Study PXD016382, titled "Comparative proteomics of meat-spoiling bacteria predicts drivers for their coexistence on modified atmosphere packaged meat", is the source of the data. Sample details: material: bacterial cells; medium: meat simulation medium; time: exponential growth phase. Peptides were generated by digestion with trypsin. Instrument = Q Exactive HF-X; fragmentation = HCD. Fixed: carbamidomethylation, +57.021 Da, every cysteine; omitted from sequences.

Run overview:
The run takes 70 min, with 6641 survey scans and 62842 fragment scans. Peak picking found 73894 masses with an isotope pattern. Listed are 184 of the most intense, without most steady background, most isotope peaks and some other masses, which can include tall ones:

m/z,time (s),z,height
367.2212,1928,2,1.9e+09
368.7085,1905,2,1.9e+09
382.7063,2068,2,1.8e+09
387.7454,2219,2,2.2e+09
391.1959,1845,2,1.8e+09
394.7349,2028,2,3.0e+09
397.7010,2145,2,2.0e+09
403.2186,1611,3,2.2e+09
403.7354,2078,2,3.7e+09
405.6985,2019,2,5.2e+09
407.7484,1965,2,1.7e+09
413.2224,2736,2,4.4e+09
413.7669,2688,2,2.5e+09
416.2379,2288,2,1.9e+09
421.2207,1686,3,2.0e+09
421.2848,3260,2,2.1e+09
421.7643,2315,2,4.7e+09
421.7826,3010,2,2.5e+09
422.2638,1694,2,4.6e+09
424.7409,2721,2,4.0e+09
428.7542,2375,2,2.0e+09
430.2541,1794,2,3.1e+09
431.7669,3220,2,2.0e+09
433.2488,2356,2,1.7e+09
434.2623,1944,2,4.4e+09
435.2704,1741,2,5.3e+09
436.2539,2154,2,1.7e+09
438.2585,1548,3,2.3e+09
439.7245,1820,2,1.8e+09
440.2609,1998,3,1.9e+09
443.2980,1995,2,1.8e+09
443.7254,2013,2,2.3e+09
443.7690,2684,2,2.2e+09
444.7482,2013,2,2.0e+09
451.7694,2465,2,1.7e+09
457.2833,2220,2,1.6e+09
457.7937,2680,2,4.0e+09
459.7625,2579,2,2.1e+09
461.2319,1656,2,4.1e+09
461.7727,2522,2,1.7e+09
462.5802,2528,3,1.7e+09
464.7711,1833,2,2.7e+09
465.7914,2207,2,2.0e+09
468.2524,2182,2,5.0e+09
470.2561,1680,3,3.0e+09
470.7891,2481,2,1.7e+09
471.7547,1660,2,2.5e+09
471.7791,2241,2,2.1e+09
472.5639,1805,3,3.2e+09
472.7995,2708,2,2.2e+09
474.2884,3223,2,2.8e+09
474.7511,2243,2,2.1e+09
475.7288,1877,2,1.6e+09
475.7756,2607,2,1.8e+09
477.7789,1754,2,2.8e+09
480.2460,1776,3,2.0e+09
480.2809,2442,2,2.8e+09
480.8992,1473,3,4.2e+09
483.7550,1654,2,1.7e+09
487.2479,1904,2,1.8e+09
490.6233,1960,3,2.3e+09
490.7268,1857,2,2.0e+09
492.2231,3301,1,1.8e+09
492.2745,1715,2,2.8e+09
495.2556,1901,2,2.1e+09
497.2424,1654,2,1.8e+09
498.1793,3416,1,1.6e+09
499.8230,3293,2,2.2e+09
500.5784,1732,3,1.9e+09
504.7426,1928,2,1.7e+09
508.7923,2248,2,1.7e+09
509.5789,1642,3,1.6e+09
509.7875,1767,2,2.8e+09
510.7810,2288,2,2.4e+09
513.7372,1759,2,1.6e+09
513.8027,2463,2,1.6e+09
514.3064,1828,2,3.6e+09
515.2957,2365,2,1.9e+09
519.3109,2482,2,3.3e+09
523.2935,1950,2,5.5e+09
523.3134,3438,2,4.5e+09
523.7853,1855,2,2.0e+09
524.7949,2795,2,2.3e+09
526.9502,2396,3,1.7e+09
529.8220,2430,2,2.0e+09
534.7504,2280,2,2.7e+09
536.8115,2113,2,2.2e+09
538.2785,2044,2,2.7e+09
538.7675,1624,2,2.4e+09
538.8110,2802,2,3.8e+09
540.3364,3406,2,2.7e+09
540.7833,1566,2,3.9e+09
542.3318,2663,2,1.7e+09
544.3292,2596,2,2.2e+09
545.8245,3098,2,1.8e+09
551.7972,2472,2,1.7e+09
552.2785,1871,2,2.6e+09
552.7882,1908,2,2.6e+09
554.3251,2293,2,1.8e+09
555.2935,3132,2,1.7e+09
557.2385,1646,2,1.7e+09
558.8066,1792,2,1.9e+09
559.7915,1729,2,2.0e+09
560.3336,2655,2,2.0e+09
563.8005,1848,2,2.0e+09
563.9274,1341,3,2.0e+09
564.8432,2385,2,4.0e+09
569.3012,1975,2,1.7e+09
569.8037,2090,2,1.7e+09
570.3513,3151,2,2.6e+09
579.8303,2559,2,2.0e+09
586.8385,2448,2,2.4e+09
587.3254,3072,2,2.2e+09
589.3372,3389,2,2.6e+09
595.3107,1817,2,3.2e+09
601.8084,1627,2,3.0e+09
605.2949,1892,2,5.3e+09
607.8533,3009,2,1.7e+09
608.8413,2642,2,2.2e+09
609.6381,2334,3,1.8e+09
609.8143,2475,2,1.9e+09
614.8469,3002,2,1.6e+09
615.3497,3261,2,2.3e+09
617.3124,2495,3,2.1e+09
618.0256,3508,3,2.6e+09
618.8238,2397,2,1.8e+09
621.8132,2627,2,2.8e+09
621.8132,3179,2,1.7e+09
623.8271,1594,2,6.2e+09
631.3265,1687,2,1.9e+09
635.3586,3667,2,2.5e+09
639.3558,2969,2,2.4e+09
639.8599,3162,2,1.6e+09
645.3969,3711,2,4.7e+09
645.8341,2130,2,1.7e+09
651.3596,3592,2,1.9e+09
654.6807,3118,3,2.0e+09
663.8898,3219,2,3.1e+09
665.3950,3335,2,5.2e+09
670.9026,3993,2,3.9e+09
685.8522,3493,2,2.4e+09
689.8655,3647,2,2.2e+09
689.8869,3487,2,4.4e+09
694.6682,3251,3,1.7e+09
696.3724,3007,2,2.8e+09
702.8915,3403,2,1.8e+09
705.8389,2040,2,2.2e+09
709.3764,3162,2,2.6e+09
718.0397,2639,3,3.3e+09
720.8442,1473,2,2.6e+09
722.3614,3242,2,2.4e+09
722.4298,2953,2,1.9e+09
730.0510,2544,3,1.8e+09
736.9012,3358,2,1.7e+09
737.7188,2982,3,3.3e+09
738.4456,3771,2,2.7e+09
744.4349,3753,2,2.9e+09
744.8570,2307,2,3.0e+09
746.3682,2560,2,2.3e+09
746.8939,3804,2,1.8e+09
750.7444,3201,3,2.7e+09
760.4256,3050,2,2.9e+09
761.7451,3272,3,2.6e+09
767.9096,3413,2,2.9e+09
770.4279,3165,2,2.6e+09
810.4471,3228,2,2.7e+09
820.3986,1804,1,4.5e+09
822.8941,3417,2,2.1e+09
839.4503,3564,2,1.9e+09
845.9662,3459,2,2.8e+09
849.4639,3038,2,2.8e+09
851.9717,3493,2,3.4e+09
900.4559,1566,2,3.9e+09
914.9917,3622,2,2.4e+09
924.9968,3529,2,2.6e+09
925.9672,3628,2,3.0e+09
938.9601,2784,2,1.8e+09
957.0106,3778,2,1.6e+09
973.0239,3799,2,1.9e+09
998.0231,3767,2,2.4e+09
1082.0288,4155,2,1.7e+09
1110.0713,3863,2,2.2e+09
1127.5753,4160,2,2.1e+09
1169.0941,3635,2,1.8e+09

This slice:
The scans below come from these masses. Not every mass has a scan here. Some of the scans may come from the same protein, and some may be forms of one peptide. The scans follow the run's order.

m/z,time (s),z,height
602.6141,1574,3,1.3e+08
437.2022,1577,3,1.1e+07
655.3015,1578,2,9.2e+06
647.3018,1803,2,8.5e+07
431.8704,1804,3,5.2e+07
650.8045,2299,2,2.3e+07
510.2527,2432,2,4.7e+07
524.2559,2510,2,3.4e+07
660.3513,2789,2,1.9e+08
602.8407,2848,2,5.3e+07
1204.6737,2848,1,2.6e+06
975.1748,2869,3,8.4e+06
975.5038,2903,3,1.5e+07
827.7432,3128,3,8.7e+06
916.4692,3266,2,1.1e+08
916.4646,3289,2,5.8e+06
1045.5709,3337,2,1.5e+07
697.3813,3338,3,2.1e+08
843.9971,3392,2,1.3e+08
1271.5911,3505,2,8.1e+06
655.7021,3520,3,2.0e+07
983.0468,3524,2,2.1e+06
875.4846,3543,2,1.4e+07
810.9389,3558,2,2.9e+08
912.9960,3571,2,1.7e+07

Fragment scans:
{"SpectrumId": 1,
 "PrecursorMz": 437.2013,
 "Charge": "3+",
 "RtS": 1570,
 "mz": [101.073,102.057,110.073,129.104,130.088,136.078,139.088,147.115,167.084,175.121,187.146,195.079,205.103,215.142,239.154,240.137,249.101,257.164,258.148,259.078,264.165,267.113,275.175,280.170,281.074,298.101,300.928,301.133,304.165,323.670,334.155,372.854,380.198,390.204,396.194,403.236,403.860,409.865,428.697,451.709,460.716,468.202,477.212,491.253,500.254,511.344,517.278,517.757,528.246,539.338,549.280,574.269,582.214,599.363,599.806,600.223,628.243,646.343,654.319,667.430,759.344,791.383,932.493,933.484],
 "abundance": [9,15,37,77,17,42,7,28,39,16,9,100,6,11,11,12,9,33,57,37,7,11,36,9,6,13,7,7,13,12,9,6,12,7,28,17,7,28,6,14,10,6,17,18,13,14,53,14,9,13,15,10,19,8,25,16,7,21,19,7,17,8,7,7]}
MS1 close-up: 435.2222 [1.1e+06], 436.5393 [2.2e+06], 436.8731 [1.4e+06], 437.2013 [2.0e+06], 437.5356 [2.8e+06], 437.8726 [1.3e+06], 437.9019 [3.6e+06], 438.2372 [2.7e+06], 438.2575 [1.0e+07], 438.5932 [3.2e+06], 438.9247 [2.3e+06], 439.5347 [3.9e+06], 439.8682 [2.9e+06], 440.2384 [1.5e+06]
Fragment assignments: Q immonium (101.073), a1 (102.057), H immonium (110.073), y1-H2O (129.104), y1-NH3 (130.088), Y immonium (136.078), y1 (147.115), y2-H2O (257.164), y2-NH3 (258.148), b2-H2O (259.078), y2 (275.175), int. IEH (380.198), y3 (390.204), y6^2+ (396.194), y7-H2O^2+ (451.709), y7^2+ (460.716), y4 (491.253), y5 (654.319), y6 (791.383)
Top hit: EM[+15.9949]IEHYTDQK
ID confidence: 0.99
Source protein: Osmoprotectant ABC transporter substrate-binding protein (RAK27_17100, A0AAW9JYI0)

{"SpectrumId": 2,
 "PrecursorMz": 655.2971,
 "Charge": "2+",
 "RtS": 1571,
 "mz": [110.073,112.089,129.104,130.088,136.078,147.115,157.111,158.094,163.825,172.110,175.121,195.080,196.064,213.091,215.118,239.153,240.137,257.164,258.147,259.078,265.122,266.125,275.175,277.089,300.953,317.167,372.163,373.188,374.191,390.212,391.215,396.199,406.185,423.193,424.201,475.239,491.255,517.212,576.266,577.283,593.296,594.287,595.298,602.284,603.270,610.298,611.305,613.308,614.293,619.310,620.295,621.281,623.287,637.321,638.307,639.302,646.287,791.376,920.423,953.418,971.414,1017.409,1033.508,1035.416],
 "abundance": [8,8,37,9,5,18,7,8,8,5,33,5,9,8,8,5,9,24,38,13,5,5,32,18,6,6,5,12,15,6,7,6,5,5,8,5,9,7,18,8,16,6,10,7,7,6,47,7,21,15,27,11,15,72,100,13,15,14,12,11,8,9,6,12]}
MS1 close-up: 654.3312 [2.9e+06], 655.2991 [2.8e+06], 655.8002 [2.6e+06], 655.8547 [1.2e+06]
The same neutral mass as scan 1, in a different charge state and at about the same time. The peaks in common include that scan's y1, y2, y4 and y6.
Fragment assignments: H immonium (110.073), y1-H2O (129.104), y1-NH3 (130.088), Y immonium (136.078), y1 (147.115), b2-CH4SO (213.091), y2-H2O (257.164), y2-NH3 (258.147), b2-H2O (259.078), y2 (275.175), b2 (277.089), b3-H2O (372.163), y4 (491.255), int. HYTD (517.212), precursor-H2O^2+ (646.287), y6 (791.376), y7 (920.423), b8-H2O (1017.409), y8 (1033.508), b8 (1035.416)
Top hit: EM[+15.9949]IEHYTDQK
ID confidence: 0.99
Source protein: Osmoprotectant ABC transporter substrate-binding protein (RAK27_17100, A0AAW9JYI0)

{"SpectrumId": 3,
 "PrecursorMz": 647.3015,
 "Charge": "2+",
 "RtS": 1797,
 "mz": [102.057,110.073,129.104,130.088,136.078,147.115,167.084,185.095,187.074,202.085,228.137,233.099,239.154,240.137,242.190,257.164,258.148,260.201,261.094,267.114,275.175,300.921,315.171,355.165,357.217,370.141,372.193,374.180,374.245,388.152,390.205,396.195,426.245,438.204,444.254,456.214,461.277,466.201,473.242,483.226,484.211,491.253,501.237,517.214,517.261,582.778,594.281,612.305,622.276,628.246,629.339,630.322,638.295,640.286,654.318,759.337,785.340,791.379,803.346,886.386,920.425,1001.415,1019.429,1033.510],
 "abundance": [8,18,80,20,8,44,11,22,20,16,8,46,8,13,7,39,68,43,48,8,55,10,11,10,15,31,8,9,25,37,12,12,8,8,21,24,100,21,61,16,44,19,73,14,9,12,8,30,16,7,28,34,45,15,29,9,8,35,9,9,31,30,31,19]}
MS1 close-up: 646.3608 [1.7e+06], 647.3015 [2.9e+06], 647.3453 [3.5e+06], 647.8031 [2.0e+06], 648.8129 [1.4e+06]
Compared with scan 2, this peptide measures about 15.99 Da lighter. The peaks in common include that scan's y1, y2, y4, y6, y7 and y8. Moved by the same mass: scan 2's b2 to 261.094, b8 to 1019.429.
Fragment assignments: a1 (102.057), H immonium (110.073), y1-H2O (129.104), y1-NH3 (130.088), Y immonium (136.078), y1 (147.115), a2 (233.099), y2-H2O (257.164), y2-NH3 (258.148), b2 (261.094), int. EH (267.114), y2 (275.175), y3-H2O (372.193), b3 (374.180), y3 (390.205), y6^2+ (396.195), y4-H2O (473.242), y4 (491.253), int. HYTD (517.214), y8^2+ (517.261), y9^2+ (582.778), b5-H2O (622.276), precursor-H2O^2+ (638.295), b5 (640.286), y5 (654.318), b6-H2O (785.340), y6 (791.379), b6 (803.346), b7-H2O (886.386), y7 (920.425), b8-H2O (1001.415), b8 (1019.429), y8 (1033.510)
Top hit: EMIEHYTDQK
ID confidence: 0.99
Source protein: Osmoprotectant ABC transporter substrate-binding protein (RAK27_17100, A0AAW9JYI0)

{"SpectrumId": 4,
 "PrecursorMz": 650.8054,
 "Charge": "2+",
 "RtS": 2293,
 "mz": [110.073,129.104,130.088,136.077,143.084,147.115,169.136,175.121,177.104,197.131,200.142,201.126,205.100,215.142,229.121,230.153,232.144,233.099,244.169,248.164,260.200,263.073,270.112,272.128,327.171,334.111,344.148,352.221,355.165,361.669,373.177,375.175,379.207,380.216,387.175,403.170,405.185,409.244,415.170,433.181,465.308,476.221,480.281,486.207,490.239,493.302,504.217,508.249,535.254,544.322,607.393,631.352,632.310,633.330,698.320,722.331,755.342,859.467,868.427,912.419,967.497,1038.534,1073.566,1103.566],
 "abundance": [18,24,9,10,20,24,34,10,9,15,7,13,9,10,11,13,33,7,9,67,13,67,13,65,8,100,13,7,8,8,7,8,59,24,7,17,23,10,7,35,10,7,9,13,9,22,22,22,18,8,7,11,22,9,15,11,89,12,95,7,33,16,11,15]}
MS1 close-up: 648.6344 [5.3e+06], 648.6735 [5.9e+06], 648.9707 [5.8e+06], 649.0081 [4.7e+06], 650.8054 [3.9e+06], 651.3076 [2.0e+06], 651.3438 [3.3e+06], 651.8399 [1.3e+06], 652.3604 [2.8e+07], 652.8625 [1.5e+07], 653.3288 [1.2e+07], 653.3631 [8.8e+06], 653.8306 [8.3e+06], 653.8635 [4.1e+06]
Fragment assignments: Y immonium (136.077), y1 (175.121), y2 (232.144), b2 (263.073), b3-CH4SO (270.112), b3 (334.111), a4 (405.185), b4-H2O (415.170), b4 (433.181), y5 (535.254), y6 (698.320), y7 (755.342), y8 (868.427), y9 (967.497), y10 (1038.534)
Top hit: M[+15.9949]DAVLGYSTDGR
ID confidence: 0.99
Source protein: Osmoprotectant ABC transporter substrate-binding protein (RAK27_17100, A0AAW9JYI0)

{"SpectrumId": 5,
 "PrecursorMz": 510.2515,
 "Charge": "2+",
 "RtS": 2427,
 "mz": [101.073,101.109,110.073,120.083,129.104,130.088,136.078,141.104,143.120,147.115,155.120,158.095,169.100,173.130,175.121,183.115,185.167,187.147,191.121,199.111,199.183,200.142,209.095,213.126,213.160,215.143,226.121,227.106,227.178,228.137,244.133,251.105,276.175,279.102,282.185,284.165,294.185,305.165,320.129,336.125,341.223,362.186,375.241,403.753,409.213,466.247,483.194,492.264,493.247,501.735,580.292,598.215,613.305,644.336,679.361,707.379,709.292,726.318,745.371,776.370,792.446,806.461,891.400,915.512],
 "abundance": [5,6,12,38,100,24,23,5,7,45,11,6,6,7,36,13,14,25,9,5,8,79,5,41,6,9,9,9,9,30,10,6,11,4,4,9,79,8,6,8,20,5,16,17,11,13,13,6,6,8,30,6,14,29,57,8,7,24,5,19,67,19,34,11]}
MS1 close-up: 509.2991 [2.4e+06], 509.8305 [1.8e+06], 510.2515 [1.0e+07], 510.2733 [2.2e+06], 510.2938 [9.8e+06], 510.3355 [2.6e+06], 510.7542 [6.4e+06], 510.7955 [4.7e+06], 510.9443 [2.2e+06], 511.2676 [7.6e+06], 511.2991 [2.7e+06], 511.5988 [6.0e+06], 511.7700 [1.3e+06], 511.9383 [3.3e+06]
Fragment assignments: a1 (101.109), F immonium (120.083), y1-H2O (129.104), y1-NH3 (130.088), Y immonium (136.078), y1 (147.115), b2-H2O (226.121), b2-NH3 (227.106), b2 (244.133), y2-H2O (276.175), y2 (294.185), int. GFD (320.129), int. DYG (336.125), y3 (409.213), int. DYGF (483.194), precursor-NH3^2+ (501.735), y5 (613.305), b6-NH3 (709.292), b6 (726.318), y6 (776.370), y7 (891.400)
Top hit: KDYGFDFK
ID confidence: 0.99
Source protein: Osmoprotectant ABC transporter substrate-binding protein (RAK27_17100, A0AAW9JYI0)

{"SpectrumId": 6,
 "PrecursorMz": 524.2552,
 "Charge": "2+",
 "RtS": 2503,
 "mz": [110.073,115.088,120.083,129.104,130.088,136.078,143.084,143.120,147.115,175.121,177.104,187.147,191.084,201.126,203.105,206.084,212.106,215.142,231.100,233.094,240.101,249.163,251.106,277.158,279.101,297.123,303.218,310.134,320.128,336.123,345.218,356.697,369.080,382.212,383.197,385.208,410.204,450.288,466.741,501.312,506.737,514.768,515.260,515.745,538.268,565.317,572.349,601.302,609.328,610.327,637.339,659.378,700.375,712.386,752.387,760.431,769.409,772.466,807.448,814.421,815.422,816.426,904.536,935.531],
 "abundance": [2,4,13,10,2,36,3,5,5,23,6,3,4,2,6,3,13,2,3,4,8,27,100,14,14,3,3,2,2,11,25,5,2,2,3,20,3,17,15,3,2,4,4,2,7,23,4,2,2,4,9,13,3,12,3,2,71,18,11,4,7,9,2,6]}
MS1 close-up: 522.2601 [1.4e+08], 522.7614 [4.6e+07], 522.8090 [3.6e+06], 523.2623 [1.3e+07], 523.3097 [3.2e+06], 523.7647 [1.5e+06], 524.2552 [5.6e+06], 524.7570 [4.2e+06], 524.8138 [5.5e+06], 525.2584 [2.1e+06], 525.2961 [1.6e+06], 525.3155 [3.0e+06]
Fragment assignments: F immonium (120.083), Y immonium (136.078), y1 (175.121), a2 (251.106), b2 (279.101), y2 (303.218), int. GFD (320.128), b3 (336.123), y5^2+ (356.697), y6^2+ (385.208), y3 (450.288), y7^2+ (466.741), precursor-NH3^2+ (515.745), y4 (565.317), y5 (712.386), y6-NH3 (752.387), y6 (769.409)
Top hit: DYGFDFKR
ID confidence: 0.99
Source protein: Osmoprotectant ABC transporter substrate-binding protein (RAK27_17100, A0AAW9JYI0)
Looks chimeric with: RVEESVLTINGVEK, charge 3, m/z 524.97; its peaks: y1 (147.115), b5 (601.302), y6 (659.378), b6 (700.375), y7 (760.431)

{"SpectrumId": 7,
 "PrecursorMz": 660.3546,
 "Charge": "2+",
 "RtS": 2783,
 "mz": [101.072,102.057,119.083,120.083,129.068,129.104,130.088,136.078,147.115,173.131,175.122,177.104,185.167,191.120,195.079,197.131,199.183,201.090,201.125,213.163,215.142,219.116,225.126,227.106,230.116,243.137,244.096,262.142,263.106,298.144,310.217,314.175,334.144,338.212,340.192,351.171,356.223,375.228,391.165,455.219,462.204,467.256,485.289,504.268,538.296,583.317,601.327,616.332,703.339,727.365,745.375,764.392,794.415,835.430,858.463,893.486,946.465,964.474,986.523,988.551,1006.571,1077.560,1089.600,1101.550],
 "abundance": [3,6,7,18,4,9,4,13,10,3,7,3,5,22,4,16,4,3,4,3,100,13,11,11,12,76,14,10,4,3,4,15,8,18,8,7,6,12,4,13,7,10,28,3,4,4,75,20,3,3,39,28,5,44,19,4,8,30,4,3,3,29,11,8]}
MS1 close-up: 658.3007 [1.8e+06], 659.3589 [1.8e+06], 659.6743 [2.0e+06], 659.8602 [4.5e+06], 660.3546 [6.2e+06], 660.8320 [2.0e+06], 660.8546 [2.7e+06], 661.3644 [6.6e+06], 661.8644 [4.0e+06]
Fragment assignments: a1 (102.057), y1-H2O (129.104), y1-NH3 (130.088), Y immonium (136.078), y1 (147.115), int. EA (201.090), a2 (215.142), b2-H2O (225.126), int. PE (227.106), b2 (243.137), y2 (262.142), int. LEA (314.175), b3-H2O (338.212), int. PEI (340.192), b3 (356.223), y3 (375.228), int. PEID (455.219), b4-H2O (467.256), y4 (504.268), b5-H2O (538.296), y5-H2O (583.317), y5 (601.327), y6 (764.392), y7 (835.430), y8-H2O (946.465), y8 (964.474), y9 (1077.560)
Top hit: EILEAYPEIDK
ID confidence: 0.90
Source protein: Osmoprotectant ABC transporter substrate-binding protein (RAK27_17100, A0AAW9JYI0)

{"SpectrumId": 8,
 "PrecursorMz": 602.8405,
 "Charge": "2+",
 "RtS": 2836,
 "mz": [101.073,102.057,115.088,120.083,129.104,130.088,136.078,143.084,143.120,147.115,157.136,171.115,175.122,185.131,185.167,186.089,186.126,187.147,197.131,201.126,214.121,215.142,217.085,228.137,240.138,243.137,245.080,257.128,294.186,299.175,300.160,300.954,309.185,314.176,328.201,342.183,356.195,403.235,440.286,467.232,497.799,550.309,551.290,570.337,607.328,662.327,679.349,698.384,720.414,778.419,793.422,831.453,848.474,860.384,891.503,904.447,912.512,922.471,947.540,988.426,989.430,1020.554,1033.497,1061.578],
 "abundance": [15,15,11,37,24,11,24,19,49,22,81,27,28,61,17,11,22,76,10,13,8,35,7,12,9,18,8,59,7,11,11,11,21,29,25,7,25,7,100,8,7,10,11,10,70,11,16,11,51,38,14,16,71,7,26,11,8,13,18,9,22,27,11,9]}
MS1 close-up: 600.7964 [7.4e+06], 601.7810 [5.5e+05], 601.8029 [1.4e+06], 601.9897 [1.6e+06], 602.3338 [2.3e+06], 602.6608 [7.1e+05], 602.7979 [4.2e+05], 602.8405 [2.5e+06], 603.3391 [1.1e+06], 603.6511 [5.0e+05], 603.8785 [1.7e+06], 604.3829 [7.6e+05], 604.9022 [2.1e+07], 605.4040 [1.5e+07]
Fragment assignments: Q immonium (101.073), E immonium (102.057), F immonium (120.083), y1-H2O (129.104), y1-NH3 (130.088), y1 (147.115), a2 (157.136), b2 (185.131), y2 (294.186), b3 (314.176), int. VQQ (356.195), y4 (551.290), y5-NH3 (662.327), y5 (679.349), y6 (778.419), y7 (891.503), y8 (1020.554)
Top hit: ALEIVQQEFK
ID confidence: 0.99
Source protein: Osmoprotectant ABC transporter substrate-binding protein (RAK27_17100, A0AAW9JYI0)

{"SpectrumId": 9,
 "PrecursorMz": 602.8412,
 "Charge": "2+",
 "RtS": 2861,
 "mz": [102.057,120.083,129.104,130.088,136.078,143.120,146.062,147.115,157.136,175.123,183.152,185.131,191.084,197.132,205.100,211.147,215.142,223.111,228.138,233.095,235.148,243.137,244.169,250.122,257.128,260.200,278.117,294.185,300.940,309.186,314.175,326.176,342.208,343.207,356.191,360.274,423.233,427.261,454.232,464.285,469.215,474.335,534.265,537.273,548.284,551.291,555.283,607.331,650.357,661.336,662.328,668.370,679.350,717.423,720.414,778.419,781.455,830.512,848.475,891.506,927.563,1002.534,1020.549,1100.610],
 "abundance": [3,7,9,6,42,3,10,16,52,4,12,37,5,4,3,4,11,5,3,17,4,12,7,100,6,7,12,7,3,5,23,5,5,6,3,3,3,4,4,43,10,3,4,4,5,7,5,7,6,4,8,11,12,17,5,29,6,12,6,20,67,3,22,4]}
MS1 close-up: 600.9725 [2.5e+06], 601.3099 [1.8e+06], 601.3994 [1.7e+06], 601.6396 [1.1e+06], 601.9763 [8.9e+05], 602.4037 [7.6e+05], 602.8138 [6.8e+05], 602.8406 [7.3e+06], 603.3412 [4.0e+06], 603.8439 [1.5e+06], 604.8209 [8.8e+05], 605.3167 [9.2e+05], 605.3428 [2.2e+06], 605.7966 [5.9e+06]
The same precursor as scan 8 and at about the same time. The peaks in common include that scan's b3, y1, y2, y4, y5, y6, y7 and y8.
Fragment assignments: E immonium (102.057), F immonium (120.083), y1-H2O (129.104), y1-NH3 (130.088), y1 (147.115), a2 (157.136), b2 (185.131), y2 (294.185), b3 (314.175), int. EIV (342.208), y3 (423.233), b4 (427.261), y4-NH3 (534.265), y4 (551.291), y5-H2O (661.336), y5-NH3 (662.328), y5 (679.350), y6 (778.419), y7 (891.506), y8-H2O (1002.534), y8 (1020.549)
Top hit: ALEIVQQEFK
ID confidence: 0.99
Source protein: Osmoprotectant ABC transporter substrate-binding protein (RAK27_17100, A0AAW9JYI0)

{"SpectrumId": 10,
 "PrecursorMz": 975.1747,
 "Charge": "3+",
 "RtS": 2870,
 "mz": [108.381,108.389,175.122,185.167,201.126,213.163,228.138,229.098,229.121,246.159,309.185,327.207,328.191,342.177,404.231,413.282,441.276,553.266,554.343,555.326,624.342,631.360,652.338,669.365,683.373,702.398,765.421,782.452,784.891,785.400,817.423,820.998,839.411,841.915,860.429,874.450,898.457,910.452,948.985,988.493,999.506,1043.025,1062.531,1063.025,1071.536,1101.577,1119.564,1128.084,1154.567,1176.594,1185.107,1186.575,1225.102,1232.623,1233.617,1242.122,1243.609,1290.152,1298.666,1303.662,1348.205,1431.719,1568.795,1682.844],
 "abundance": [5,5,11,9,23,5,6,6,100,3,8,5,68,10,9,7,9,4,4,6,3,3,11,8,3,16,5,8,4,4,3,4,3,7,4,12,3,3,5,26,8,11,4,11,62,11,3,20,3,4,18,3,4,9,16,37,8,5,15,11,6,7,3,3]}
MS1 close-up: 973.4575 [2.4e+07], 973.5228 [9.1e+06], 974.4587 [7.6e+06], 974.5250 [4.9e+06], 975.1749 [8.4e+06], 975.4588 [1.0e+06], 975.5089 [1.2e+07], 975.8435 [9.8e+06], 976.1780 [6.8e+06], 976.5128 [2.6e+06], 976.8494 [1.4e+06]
Fragment assignments: y1 (175.122), int. VI-CO (185.167), a2 (201.126), int. VI (213.163), int. IN (228.138), int. NN (229.098), b2 (229.121), y2 (246.159), int. VIN (327.207), b3 (328.191), y4 (404.231), a4 (413.282), b4 (441.276), b5 (555.326), y6 (631.360), y13^2+ (652.338), b6 (669.365), y7 (702.398), b7-NH3 (765.421), b7 (782.452), y15^2+ (784.891), y8 (817.423), y16^2+ (841.915), y9 (874.450), y17^2+ (898.457), y18^2+ (948.985), y10 (988.493), y19^2+ (999.506), y20^2+ (1043.025), y21-H2O^2+ (1062.531), y21-NH3^2+ (1063.025), y21^2+ (1071.536), y11 (1101.577), y22-NH3^2+ (1119.564), y22^2+ (1128.084), y23-NH3^2+ (1176.594), y23^2+ (1185.107), y12 (1232.623), y24-NH3^2+ (1233.617), y24^2+ (1242.122), y25-NH3^2+ (1290.152), y25^2+ (1298.666), y13 (1303.662), y26^2+ (1348.205), y14 (1431.719)
Top hit: VEVINNLGSTTINHQAMINGDANISAAR
ID confidence: 0.99
Source protein: Osmoprotectant ABC transporter substrate-binding protein (RAK27_17100, A0AAW9JYI0)

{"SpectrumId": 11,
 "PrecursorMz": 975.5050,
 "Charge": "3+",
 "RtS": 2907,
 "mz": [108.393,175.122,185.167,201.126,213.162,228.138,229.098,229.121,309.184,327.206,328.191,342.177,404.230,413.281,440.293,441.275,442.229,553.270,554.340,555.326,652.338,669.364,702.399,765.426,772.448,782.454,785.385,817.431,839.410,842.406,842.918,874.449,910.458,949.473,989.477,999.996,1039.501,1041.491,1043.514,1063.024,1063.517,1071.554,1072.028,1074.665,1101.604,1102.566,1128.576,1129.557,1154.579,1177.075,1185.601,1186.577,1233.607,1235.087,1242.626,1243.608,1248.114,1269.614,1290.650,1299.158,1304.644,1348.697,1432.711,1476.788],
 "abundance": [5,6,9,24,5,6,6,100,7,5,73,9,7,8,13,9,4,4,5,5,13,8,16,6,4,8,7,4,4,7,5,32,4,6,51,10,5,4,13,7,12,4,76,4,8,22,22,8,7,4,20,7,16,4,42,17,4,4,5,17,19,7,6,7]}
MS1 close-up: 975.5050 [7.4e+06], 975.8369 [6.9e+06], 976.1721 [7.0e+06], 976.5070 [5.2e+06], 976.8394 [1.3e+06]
Compared with scan 10, the neutral mass is about 0.99 Da heavier. Shared peaks include scan 10's b5, b6, b7, y1, y4, y7, y8 and y9. Moved by the same mass: scan 10's y10 to 989.477, y11 to 1102.566, y12 to 1233.607, y13 to 1304.644, y14 to 1432.711.
Fragment assignments: y1 (175.122), int. VI-CO (185.167), a2 (201.126), int. VI (213.162), int. IN (228.138), int. NN (229.098), b2 (229.121), int. VIN (327.206), b3 (328.191), y4 (404.230), a4 (413.281), b4 (441.275), b5 (555.326), b6-NH3 (652.338), b6 (669.364), y7 (702.399), b7-NH3 (765.426), b7 (782.454), y15^2+ (785.385), y8 (817.431), y16^2+ (842.406), y9 (874.449), y18^2+ (949.473), y10 (989.477), y19^2+ (999.996), y20^2+ (1043.514), y21-H2O^2+ (1063.024), y21-NH3^2+ (1063.517), y21^2+ (1072.028), y11 (1102.566), y22^2+ (1128.576), y23-NH3^2+ (1177.075), y23^2+ (1185.601), y12 (1233.607), y24^2+ (1242.626), y25-NH3^2+ (1290.650), y25^2+ (1299.158), y13 (1304.644), y26^2+ (1348.697), y14 (1432.711)
Top hit: VEVINNLGSTTINHQAMIN[+0.9840]GDANISAAR
ID confidence: 0.99
Source protein: Osmoprotectant ABC transporter substrate-binding protein (RAK27_17100, A0AAW9JYI0)

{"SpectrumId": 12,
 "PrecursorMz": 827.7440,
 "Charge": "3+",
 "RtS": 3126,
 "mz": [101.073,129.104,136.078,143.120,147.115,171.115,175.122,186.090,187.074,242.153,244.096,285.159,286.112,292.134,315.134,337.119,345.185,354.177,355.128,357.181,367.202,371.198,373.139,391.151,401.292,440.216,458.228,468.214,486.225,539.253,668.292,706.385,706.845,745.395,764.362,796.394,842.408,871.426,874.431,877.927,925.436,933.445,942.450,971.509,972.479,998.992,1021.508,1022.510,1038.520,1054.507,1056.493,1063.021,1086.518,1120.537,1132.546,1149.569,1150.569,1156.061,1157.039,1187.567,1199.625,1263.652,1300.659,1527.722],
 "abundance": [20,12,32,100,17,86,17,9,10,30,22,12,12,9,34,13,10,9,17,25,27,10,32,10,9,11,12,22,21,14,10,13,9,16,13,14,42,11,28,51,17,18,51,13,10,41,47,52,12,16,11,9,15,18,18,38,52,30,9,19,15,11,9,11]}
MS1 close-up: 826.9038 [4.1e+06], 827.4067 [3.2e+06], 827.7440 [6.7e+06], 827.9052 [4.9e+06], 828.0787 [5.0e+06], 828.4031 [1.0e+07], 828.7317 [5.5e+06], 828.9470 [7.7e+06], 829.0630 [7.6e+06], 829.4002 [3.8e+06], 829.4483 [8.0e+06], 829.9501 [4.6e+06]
Fragment assignments: Q immonium (101.073), y1-H2O (129.104), Y immonium (136.078), a2 (143.120), y1 (147.115), b2 (171.115), int. AD (187.074), b3 (242.153), int. DQ (244.096), int. ADQ (315.134), b4 (357.181), y3 (367.202), int. QLE (371.198), b5-NH3 (468.214), int. DQLE (486.225), y5 (539.253), y6 (668.292), y12^2+ (706.845), y13^2+ (764.362), y7 (796.394), y15^2+ (842.408), y16^2+ (877.927), y8 (925.436), y17-H2O^2+ (933.445), y17^2+ (942.450), y18^2+ (998.992), y9 (1038.520), y19-NH3^2+ (1054.507), y19^2+ (1063.021), b21^2+ (1086.518), y20^2+ (1120.537), y21^2+ (1156.061), y13 (1527.722)
Top hit: AVADQLEAGVDTSWLEKEGDGYK
ID confidence: 0.99
Source protein: Osmoprotectant ABC transporter substrate-binding protein (RAK27_17100, A0AAW9JYI0)
Looks chimeric with: ESSSIQFENDDLLR, charge 2, m/z 826.90; its peaks: y1 (175.122), b4 (391.151), y3 (401.292), y6 (745.395), y8 (1021.508), y9 (1149.569)

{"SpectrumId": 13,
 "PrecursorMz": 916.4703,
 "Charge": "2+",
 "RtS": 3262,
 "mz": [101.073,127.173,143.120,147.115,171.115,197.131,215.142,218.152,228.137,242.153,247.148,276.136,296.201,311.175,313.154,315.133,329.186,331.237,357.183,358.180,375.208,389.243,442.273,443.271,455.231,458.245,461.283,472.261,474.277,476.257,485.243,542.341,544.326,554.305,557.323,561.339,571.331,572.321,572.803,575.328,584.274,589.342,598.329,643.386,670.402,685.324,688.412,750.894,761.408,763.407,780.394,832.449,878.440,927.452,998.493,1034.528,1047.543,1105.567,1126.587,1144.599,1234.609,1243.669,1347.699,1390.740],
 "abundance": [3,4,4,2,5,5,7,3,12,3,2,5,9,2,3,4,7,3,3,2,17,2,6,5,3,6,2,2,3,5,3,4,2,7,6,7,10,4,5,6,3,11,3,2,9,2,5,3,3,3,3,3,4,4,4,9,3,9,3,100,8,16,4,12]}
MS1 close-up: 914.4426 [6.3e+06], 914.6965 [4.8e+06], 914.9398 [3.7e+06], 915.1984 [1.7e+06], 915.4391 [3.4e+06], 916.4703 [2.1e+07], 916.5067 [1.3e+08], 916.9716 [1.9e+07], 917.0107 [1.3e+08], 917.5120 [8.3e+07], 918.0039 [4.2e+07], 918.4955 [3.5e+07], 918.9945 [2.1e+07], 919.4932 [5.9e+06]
Relative to scan 12, the neutral mass is about 649.28 Da lighter. Recurring here: that scan's b2, b3, b4 and y1. Shifted by that mass: scan 12's y9 to 389.243 (y3 here), y13 to 878.440 (y7 here).
Fragment assignments: Q immonium (101.073), a2 (143.120), y1 (147.115), b2 (171.115), b3 (242.153), a4 (329.186), b4 (357.183), y3 (389.243), b5 (485.243), y4-H2O (557.323), y4 (575.328), b6 (598.329), y6 (763.407), b8-H2O (780.394), y7 (878.440), y9 (1034.528), y10 (1105.567), y11 (1234.609), y12 (1347.699)
Top hit: AVADQLEAGVDTSWLEK
ID confidence: 0.99
Source protein: Osmoprotectant ABC transporter substrate-binding protein (RAK27_17100, A0AAW9JYI0)
Looks chimeric with: LTVQFVPSQAAETLEAK, charge 2, m/z 916.51; its peaks: b2 (215.142), y2 (218.152), b4 (442.273), b5 (589.342), b6 (688.412), y8 (832.449), y10 (1047.543), y11 (1144.599), y12 (1243.669), y13 (1390.740)

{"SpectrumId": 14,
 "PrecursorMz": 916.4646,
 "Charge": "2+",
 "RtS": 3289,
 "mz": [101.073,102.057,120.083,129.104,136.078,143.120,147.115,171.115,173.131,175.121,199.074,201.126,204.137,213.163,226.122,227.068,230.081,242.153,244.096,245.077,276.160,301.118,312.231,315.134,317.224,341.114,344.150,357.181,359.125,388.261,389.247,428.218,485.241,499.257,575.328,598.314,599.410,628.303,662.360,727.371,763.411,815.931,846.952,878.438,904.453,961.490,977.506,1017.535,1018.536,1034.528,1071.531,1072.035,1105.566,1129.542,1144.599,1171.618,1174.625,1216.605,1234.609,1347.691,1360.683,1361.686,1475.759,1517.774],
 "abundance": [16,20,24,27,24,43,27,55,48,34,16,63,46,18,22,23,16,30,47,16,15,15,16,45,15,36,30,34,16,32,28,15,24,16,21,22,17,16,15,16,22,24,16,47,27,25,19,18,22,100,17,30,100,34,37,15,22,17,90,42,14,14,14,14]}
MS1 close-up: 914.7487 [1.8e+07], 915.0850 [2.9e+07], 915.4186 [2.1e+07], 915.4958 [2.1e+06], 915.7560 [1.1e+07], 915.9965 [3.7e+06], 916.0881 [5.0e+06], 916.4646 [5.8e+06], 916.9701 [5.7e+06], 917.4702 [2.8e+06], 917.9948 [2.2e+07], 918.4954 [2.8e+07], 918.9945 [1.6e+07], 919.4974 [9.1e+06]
The same precursor as scan 13 and at about the same time. Shared peaks include that scan's y3, y4, y6, y7, y9, y10, y11 and y12.
Fragment assignments: Q immonium (101.073), E immonium (102.057), y1-H2O (129.104), a2 (143.120), y1 (147.115), b2 (171.115), b3 (242.153), int. DQ (244.096), y2 (276.160), int. ADQ (315.134), b4 (357.181), y3 (389.247), int. ADQL (428.218), b5 (485.241), y4 (575.328), y5 (662.360), b7 (727.371), y6 (763.411), y7 (878.438), y8 (977.506), y9 (1034.528), y10 (1105.566), y11-H2O (1216.605), y11 (1234.609), y12 (1347.691), y13 (1475.759)
Top hit: AVADQLEAGVDTSWLEK
ID confidence: 0.90
Source protein: Osmoprotectant ABC transporter substrate-binding protein (RAK27_17100, A0AAW9JYI0)

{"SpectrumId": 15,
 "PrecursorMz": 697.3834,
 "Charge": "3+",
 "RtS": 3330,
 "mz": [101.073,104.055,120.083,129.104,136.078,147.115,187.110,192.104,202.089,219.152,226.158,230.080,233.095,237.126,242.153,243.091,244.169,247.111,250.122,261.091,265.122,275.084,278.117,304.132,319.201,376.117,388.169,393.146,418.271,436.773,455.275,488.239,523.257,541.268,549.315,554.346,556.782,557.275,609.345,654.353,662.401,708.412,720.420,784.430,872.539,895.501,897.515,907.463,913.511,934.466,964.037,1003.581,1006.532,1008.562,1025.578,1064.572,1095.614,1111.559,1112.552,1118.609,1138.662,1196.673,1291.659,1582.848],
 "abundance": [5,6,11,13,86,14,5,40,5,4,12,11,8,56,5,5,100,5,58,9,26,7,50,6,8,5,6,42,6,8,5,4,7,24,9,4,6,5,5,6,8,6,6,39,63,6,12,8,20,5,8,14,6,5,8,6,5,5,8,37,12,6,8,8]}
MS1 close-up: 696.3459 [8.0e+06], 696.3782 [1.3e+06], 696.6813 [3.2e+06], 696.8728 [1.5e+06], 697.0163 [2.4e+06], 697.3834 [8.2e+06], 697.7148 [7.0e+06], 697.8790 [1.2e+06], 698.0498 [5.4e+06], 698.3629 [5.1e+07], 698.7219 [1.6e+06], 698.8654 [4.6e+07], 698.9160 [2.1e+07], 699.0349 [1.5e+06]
Fragment assignments: Q immonium (101.073), y1-H2O (129.104), Y immonium (136.078), y1 (147.115), y2-H2O (226.158), a2 (237.126), y2 (244.169), b2-H2O (247.111), b2 (265.122), b3-H2O (304.132), int. PAEKD (541.268), y17^3+ (609.345), y13^2+ (720.420), y7 (784.430), y8 (897.515), y17^2+ (913.511), b9-H2O (934.466), y18^2+ (964.037), y9 (1025.578), y10 (1138.662)
Top hit: YTGTDLTSILQLPAEKDPK
ID confidence: 0.99
Source protein: Osmoprotectant ABC transporter substrate-binding protein (RAK27_17100, A0AAW9JYI0)
Looks chimeric with: NYDMPIIMVTAK, charge 2, m/z 698.36; its peaks: b2 (278.117), y3 (319.201), b3 (393.146), y4 (418.271), y5 (549.315), y6 (662.401), y8 (872.539), y9 (1003.581), y10 (1118.609)

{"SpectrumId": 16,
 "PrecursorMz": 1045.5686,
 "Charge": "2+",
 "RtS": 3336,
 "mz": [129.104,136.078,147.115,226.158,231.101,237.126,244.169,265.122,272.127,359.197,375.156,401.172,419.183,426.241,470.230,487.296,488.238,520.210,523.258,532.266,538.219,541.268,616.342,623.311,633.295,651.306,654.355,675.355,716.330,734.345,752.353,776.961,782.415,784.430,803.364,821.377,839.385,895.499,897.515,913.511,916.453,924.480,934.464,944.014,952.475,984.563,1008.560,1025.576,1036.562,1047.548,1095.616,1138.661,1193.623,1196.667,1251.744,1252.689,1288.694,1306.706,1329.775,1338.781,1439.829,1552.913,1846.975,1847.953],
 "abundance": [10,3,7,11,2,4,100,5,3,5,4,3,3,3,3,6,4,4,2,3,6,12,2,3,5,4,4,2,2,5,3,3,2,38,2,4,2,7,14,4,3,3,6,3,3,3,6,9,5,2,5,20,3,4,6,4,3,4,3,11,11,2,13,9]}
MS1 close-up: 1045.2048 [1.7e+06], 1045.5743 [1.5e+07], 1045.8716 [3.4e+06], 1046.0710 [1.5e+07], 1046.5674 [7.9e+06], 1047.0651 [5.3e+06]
Same neutral mass as scan 15, in a different charge state and at about the same time. The peaks in common include scan 15's b2, y1, y2, y7, y8, y9, y10 and y17^2+.
Fragment assignments: y1-H2O (129.104), Y immonium (136.078), y1 (147.115), y2-H2O (226.158), a2 (237.126), y2 (244.169), b2 (265.122), y3 (359.197), int. TGTD (375.156), int. PAEK (426.241), int. EKDP (470.230), y4 (487.296), b5-H2O (520.210), b5 (538.219), int. PAEKD (541.268), y5 (616.342), a6 (623.311), b6-H2O (633.295), b6 (651.306), b7-H2O (734.345), b7 (752.353), y14^2+ (776.961), y7 (784.430), b8-H2O (821.377), b8 (839.385), y8 (897.515), y17^2+ (913.511), a9 (924.480), b9-H2O (934.464), b9 (952.475), y9 (1025.576), precursor-H2O^2+ (1036.562), b10-H2O (1047.548), y10 (1138.661), b11 (1193.623), y11 (1251.744), b12-H2O (1288.694), b12 (1306.706), y12 (1338.781), y13 (1439.829), y14 (1552.913), b17 (1846.975)
Top hit: YTGTDLTSILQLPAEKDPK
ID confidence: 0.99
Source protein: Osmoprotectant ABC transporter substrate-binding protein (RAK27_17100, A0AAW9JYI0)

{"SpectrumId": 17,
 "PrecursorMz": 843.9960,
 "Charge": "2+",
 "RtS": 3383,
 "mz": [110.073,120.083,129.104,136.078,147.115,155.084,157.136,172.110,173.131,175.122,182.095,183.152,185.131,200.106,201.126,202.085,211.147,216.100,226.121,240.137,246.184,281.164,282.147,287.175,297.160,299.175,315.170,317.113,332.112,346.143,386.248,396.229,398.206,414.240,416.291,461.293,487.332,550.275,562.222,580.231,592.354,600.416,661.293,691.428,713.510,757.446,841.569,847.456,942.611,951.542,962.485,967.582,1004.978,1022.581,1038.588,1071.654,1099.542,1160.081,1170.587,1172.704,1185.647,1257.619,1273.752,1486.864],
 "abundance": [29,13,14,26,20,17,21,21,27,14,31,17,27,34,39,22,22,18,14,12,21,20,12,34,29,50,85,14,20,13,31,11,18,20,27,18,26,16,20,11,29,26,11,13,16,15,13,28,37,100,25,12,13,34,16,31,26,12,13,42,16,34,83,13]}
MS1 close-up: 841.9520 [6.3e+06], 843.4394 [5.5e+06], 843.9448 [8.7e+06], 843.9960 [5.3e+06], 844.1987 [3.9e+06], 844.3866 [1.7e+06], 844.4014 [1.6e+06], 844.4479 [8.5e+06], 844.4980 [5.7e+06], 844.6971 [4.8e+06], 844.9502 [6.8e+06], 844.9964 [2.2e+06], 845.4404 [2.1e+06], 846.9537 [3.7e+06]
Fragment assignments: y1-H2O (129.104), y1 (147.115), a2 (173.131), b2 (201.126), int. TGG (216.100), b3-H2O (240.137), y2 (246.184), a4 (287.175), b4-H2O (297.160), b4 (315.170), a5 (386.248), b5-H2O (396.229), b5 (414.240), y4 (416.291), y5 (487.332), y6 (600.416), y8 (841.569), y9 (942.611), y10 (1071.654), y11 (1172.704), y12 (1273.752), y15 (1486.864)
Top hit: VTGGVTTETQILAGIVK
ID confidence: 0.99
Source protein: Osmoprotectant ABC transporter substrate-binding protein (RAK27_17100, A0AAW9JYI0)
Looks chimeric with: QAVPLIHPQAPLVGTGMEYISAHDSGAALICR, charge 4, m/z 843.95; its peaks: y1 (175.122), b2 (200.106), b3 (299.175), y8 (847.456), y9 (962.485), y10 (1099.542), y11 (1170.587), y12 (1257.619)

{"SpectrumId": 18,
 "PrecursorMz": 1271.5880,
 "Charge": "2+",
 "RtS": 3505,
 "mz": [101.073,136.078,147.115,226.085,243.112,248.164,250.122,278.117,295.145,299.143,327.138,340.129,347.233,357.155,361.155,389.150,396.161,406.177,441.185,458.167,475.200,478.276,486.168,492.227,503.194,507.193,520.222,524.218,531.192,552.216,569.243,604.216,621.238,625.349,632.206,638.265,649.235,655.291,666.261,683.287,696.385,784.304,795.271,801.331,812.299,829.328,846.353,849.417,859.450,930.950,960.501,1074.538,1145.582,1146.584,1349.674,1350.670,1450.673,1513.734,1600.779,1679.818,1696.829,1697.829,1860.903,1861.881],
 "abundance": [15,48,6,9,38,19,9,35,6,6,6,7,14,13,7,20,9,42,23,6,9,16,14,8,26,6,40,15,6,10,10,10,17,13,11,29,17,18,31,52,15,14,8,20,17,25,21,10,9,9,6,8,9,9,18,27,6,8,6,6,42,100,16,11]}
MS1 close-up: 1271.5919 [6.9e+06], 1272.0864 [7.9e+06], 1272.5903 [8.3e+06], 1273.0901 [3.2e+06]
Fragment assignments: Q immonium (101.073), Y immonium (136.078), y1 (147.115), int. NQ (243.112), y2 (248.164), a2 (250.122), b2 (278.117), int. YY-CO (299.143), int. YY (327.138), y3 (347.233), int. NQN (357.155), b3-NH3 (389.150), b3 (406.177), int. NYY (441.185), y4 (478.276), a4 (492.227), b4-NH3 (503.194), b4 (520.222), int. QNYY (569.243), y5 (625.349), a5 (655.291), b5-NH3 (666.261), b5 (683.287), y6 (696.385), b6-NH3 (829.328), b6 (846.353), y7 (859.450), y8 (960.501), y9 (1074.538), y10 (1145.582), y10 M+1 (1146.584), y12 (1349.674), y12 M+1 (1350.670), y15 (1696.829)
Top hit: YNQNYYPSYGFANTYAFMVTK
ID confidence: 0.99
Source protein: Osmoprotectant ABC transporter substrate-binding protein (RAK27_17100, A0AAW9JYI0)

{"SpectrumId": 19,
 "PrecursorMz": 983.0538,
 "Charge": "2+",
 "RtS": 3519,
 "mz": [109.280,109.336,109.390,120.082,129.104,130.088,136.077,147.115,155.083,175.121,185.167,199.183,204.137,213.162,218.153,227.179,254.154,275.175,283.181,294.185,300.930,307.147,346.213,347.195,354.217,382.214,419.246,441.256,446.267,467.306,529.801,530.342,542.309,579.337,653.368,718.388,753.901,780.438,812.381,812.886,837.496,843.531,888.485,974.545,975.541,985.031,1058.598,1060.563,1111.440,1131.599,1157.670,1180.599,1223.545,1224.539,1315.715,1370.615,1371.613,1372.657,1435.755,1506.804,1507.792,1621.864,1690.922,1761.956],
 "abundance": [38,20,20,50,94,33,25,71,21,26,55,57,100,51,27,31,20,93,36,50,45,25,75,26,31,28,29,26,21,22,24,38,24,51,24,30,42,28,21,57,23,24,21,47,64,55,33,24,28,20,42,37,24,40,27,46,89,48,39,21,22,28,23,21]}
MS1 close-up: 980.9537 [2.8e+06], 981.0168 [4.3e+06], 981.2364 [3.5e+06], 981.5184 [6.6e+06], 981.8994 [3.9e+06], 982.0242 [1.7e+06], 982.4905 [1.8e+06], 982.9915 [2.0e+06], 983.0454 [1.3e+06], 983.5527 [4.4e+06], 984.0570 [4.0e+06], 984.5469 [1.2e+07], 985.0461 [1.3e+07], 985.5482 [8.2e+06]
Fragment assignments: y1-H2O (129.104), y1-NH3 (130.088), Y immonium (136.077), y1 (147.115), y2 (204.137), y3 (275.175), y4 (346.213), b3 (419.246), b9^2+ (529.801), y6 (530.342), b10^2+ (579.337), b12^2+ (718.388), b13^2+ (753.901), b7 (888.485), b9 (1058.598), b10 (1157.670), b12 (1435.755), b13 (1506.804), b15 (1690.922), b16 (1761.956)
Top hit: RVYPMQIGLVYDALAAGK
ID confidence: 0.90
Source protein: Osmoprotectant ABC transporter substrate-binding protein (RAK27_17100, A0AAW9JYI0)

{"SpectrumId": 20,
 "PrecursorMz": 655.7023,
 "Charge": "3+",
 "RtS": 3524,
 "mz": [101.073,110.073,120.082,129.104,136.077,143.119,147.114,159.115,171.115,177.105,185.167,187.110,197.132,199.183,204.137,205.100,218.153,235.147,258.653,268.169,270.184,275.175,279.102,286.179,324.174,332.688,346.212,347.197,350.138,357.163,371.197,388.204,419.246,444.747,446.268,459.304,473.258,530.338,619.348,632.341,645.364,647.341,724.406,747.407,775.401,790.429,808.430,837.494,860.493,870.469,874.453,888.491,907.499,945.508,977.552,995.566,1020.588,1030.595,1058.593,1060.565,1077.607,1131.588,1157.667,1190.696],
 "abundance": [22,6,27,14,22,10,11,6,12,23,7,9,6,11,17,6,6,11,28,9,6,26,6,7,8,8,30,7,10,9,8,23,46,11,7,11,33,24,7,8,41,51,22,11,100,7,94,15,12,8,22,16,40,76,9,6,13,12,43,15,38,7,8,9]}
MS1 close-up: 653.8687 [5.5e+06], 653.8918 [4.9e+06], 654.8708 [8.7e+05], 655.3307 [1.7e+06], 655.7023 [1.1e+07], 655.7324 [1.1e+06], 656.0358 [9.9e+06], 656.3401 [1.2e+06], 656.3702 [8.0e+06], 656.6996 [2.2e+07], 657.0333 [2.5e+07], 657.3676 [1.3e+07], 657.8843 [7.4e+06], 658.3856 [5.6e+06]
Same neutral mass as scan 19, in a different charge state and at about the same time. Shared peaks include scan 19's b7, b9, b10, y1, y2, y3, y4 and y6.
Fragment assignments: Q immonium (101.073), b2-NH3^2+ (120.082), y1-H2O (129.104), Y immonium (136.077), int. IG-CO (143.119), y1 (147.114), int. IG (171.115), y2-NH3 (187.110), y2 (204.137), b4^2+ (258.653), int. GLV (270.184), y3 (275.175), int. YD (279.102), b5^2+ (324.174), y4 (346.212), int. YDA (350.138), int. PMQ (357.163), int. DALA (371.197), b6^2+ (388.204), b3 (419.246), b7^2+ (444.747), b8^2+ (473.258), y6 (530.338), a5 (619.348), y7 (645.364), b5 (647.341), a6 (747.407), b6 (775.401), y8 (808.430), a7 (860.493), b7-H2O (870.469), b7 (888.491), y9 (907.499), b8 (945.508), y10 (1020.588), a9 (1030.595), b9 (1058.593), y11 (1077.607), b10 (1157.667), y12 (1190.696)
Top hit: RVYPMQIGLVYDALAAGK
ID confidence: 0.99
Source protein: Osmoprotectant ABC transporter substrate-binding protein (RAK27_17100, A0AAW9JYI0)

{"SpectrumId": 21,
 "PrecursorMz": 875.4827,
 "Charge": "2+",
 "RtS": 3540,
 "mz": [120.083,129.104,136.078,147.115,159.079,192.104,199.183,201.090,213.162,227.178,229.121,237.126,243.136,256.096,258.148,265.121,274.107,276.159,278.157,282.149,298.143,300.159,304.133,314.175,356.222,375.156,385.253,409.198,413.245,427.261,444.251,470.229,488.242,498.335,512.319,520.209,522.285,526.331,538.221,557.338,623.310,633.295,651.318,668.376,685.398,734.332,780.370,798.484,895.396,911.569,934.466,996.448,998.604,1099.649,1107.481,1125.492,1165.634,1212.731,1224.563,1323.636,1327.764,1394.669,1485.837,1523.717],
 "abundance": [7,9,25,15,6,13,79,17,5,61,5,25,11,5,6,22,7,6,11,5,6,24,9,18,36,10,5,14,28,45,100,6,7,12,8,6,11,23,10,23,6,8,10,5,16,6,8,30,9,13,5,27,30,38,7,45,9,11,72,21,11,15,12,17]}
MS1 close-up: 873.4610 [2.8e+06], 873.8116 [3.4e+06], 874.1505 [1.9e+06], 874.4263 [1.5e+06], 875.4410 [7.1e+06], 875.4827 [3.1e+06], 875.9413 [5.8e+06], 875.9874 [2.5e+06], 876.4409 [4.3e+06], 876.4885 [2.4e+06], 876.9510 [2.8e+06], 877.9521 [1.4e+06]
Against scan 16, this peptide measures about 340.17 Da lighter. The peaks in common include scan 16's b2, b5 and y1. Shifted by that mass: scan 16's y7 to 444.251 (y4 here), y8 to 557.338 (y5 here), y9 to 685.398 (y6 here), y10 to 798.484 (y7 here), y11 to 911.569 (y8 here).
Fragment assignments: y1-H2O (129.104), Y immonium (136.078), y1 (147.115), a2 (237.126), int. GTD-H2O (256.096), y2-H2O (258.148), b2 (265.121), int. GTD (274.107), y2 (276.159), int. PAE (298.143), b3-H2O (304.133), int. TGTD (375.156), y4 (444.251), b5-H2O (520.209), b5 (538.221), y5 (557.338), b6-H2O (633.295), y6-NH3 (668.376), y6 (685.398), y7 (798.484), y8 (911.569), b9-H2O (934.466), y9 (998.604), y10 (1099.649), y11 (1212.731), y12 (1327.764), y14 (1485.837)
Top hit: YTGTDLTSILQLPAEK
ID confidence: 0.99
Source protein: Osmoprotectant ABC transporter substrate-binding protein (RAK27_17100, A0AAW9JYI0)
Looks chimeric with: LIEAVVETDEELMMK, charge 2, m/z 875.44; its peaks: b2 (227.178), y2 (278.157), b3 (356.222), y3 (409.198), b4 (427.261), y4 (522.285), b5 (526.331), y6 (780.370), y7 (895.396), y8 (996.448), y9 (1125.492), y10 (1224.563), y11 (1323.636), y12 (1394.669), y13 (1523.717)

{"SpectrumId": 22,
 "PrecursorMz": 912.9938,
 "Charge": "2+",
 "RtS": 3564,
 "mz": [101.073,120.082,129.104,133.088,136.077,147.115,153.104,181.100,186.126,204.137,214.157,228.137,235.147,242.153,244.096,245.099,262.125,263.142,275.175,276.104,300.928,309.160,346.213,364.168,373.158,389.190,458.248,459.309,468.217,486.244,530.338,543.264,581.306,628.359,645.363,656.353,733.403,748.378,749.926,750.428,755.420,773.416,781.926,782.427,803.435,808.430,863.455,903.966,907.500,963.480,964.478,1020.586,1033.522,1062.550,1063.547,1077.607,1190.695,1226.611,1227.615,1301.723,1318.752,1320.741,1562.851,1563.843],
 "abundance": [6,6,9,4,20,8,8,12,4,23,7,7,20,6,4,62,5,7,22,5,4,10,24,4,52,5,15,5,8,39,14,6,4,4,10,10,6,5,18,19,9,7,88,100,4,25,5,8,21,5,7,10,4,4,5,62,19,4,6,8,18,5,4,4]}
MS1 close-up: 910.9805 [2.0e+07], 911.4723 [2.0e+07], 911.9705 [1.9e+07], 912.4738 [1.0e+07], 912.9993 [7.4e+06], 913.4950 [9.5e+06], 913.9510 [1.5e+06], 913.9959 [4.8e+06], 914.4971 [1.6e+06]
Compared with scan 20, the neutral mass is about 140.11 Da lighter. Recurring here: scan 20's y4, y6, y7, y8, y9, y10, y11 and y12. Moved by the same mass: scan 20's b7 to 748.378 (b6 here).
Fragment assignments: Q immonium (101.073), y1-H2O (129.104), Y immonium (136.077), y1 (147.115), y2-H2O (186.126), y2 (204.137), int. QI-CO (214.157), a2 (235.147), int. QI (242.153), int. PM[+15.9949] (245.099), b2 (263.142), y3 (275.175), int. M[+15.9949]Q (276.104), y4 (346.213), int. PM[+15.9949]Q (373.158), int. M[+15.9949]QI (389.190), int. PM[+15.9949]QI (486.244), y6 (530.338), int. PM[+15.9949]QIG (543.264), y7 (645.363), int. PM[+15.9949]QIGL (656.353), y14^2+ (733.403), b6 (748.378), y15-CH4SO^2+ (749.926), y15-CH4SO^2+ M+1 (750.428), y15-NH3^2+ (773.416), y15^2+ (781.926), y15^2+ M+1 (782.427), y8 (808.430), y16^2+ (863.455), y9 (907.500), y10 (1020.586), y11 (1077.607), y12 (1190.695), y13-NH3 (1301.723), y13 (1318.752), y15 (1562.851), y15 M+1 (1563.843)
Top hit: VYPM[+15.9949]QIGLVYDALAAGK
ID confidence: 0.99
Source protein: Osmoprotectant ABC transporter substrate-binding protein (RAK27_17100, A0AAW9JYI0)

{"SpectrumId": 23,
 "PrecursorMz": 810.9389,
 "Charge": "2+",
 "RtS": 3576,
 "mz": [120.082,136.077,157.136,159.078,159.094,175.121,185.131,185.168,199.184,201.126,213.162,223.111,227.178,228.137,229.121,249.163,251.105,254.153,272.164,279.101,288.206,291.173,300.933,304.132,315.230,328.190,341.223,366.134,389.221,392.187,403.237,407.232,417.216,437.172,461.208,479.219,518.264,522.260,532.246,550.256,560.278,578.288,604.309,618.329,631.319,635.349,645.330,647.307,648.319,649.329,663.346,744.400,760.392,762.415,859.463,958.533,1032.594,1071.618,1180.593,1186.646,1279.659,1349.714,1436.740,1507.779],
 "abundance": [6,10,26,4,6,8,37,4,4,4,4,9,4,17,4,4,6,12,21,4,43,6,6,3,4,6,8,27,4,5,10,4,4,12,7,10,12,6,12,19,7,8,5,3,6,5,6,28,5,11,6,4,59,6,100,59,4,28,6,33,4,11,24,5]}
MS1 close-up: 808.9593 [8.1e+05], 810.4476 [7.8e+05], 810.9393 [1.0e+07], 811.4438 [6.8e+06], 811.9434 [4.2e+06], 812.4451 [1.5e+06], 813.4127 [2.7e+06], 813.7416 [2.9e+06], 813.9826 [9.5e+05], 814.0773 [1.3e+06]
Fragment assignments: Y immonium (136.077), a2 (157.136), int. AS (159.078), y1 (175.121), b2 (185.131), int. LV-CO (185.168), int. DL-CO (201.126), int. LV (213.162), int. SY-CO (223.111), int. DL (229.121), int. SY (251.105), b3-H2O (254.153), b3 (272.164), int. YD (279.101), y2 (288.206), int. DLV (328.190), int. SYD (366.134), int. YDL (392.187), y3 (403.237), b4-H2O (417.216), int. ASYD (437.172), int. SYDL (479.219), y4 (518.264), a5 (522.260), b5-H2O (532.246), b5 (550.256), a6 (635.349), b6-H2O (645.330), y5 (647.307), b6 (663.346), b7-H2O (744.400), y6 (760.392), b7 (762.415), y7 (859.463), y8 (958.533), y9 (1071.618), y10 (1186.646), y11 (1349.714), y12 (1436.740), y13 (1507.779)
Top hit: IASYDLVVLEDDLR
ID confidence: 0.99
Source protein: Osmoprotectant ABC transporter substrate-binding protein (RAK27_17100, A0AAW9JYI0)

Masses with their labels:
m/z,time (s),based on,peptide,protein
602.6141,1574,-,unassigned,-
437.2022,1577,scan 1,EM[+15.9949]IEHYTDQK,Osmoprotectant ABC transporter substrate-binding protein (A0AAW9JYI0)
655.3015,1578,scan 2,EM[+15.9949]IEHYTDQK,Osmoprotectant ABC transporter substrate-binding protein (A0AAW9JYI0)
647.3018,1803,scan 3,EMIEHYTDQK,Osmoprotectant ABC transporter substrate-binding protein (A0AAW9JYI0)
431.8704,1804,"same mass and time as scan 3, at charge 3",EMIEHYTDQK,Osmoprotectant ABC transporter substrate-binding protein (A0AAW9JYI0)
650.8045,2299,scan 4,M[+15.9949]DAVLGYSTDGR,Osmoprotectant ABC transporter substrate-binding protein (A0AAW9JYI0)
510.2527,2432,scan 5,KDYGFDFK,Osmoprotectant ABC transporter substrate-binding protein (A0AAW9JYI0)
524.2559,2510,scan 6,DYGFDFKR,Osmoprotectant ABC transporter substrate-binding protein (A0AAW9JYI0)
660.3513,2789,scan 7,EILEAYPEIDK,Osmoprotectant ABC transporter substrate-binding protein (A0AAW9JYI0)
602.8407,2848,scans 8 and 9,ALEIVQQEFK,Osmoprotectant ABC transporter substrate-binding protein (A0AAW9JYI0)
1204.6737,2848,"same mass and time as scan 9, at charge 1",ALEIVQQEFK,Osmoprotectant ABC transporter substrate-binding protein (A0AAW9JYI0)
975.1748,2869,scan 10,VEVINNLGSTTINHQAMINGDANISAAR,Osmoprotectant ABC transporter substrate-binding protein (A0AAW9JYI0)
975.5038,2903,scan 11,VEVINNLGSTTINHQAMIN[+0.9840]GDANISAAR,Osmoprotectant ABC transporter substrate-binding protein (A0AAW9JYI0)
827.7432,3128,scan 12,AVADQLEAGVDTSWLEKEGDGYK,Osmoprotectant ABC transporter substrate-binding protein (A0AAW9JYI0)
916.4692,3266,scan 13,AVADQLEAGVDTSWLEK,Osmoprotectant ABC transporter substrate-binding protein (A0AAW9JYI0)
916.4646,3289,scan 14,AVADQLEAGVDTSWLEK,Osmoprotectant ABC transporter substrate-binding protein (A0AAW9JYI0)
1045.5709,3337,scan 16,YTGTDLTSILQLPAEKDPK,Osmoprotectant ABC transporter substrate-binding protein (A0AAW9JYI0)
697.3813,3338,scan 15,YTGTDLTSILQLPAEKDPK,Osmoprotectant ABC transporter substrate-binding protein (A0AAW9JYI0)
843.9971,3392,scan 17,VTGGVTTETQILAGIVK,Osmoprotectant ABC transporter substrate-binding protein (A0AAW9JYI0)
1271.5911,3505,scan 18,YNQNYYPSYGFANTYAFMVTK,Osmoprotectant ABC transporter substrate-binding protein (A0AAW9JYI0)
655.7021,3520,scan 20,RVYPMQIGLVYDALAAGK,Osmoprotectant ABC transporter substrate-binding protein (A0AAW9JYI0)
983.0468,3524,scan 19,RVYPMQIGLVYDALAAGK,Osmoprotectant ABC transporter substrate-binding protein (A0AAW9JYI0)
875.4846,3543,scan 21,YTGTDLTSILQLPAEK,Osmoprotectant ABC transporter substrate-binding protein (A0AAW9JYI0)
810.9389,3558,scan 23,IASYDLVVLEDDLR,Osmoprotectant ABC transporter substrate-binding protein (A0AAW9JYI0)
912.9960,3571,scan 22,VYPM[+15.9949]QIGLVYDALAAGK,Osmoprotectant ABC transporter substrate-binding protein (A0AAW9JYI0)

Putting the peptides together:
- Scans 1, 2, 3, 4, 5, 6, 7, 8, 9, 10, 11, 12, 13, 14, 15, 16, 17, 18, 19, 20, 21, 22 and 23: 16 peptides of Osmoprotectant ABC transporter substrate-binding protein (RAK27_17100, A0AAW9JYI0). These scans cover residues 36-109, 111-120, 123-143, 159-181, 185-236 and 250-260 of its 307 residues.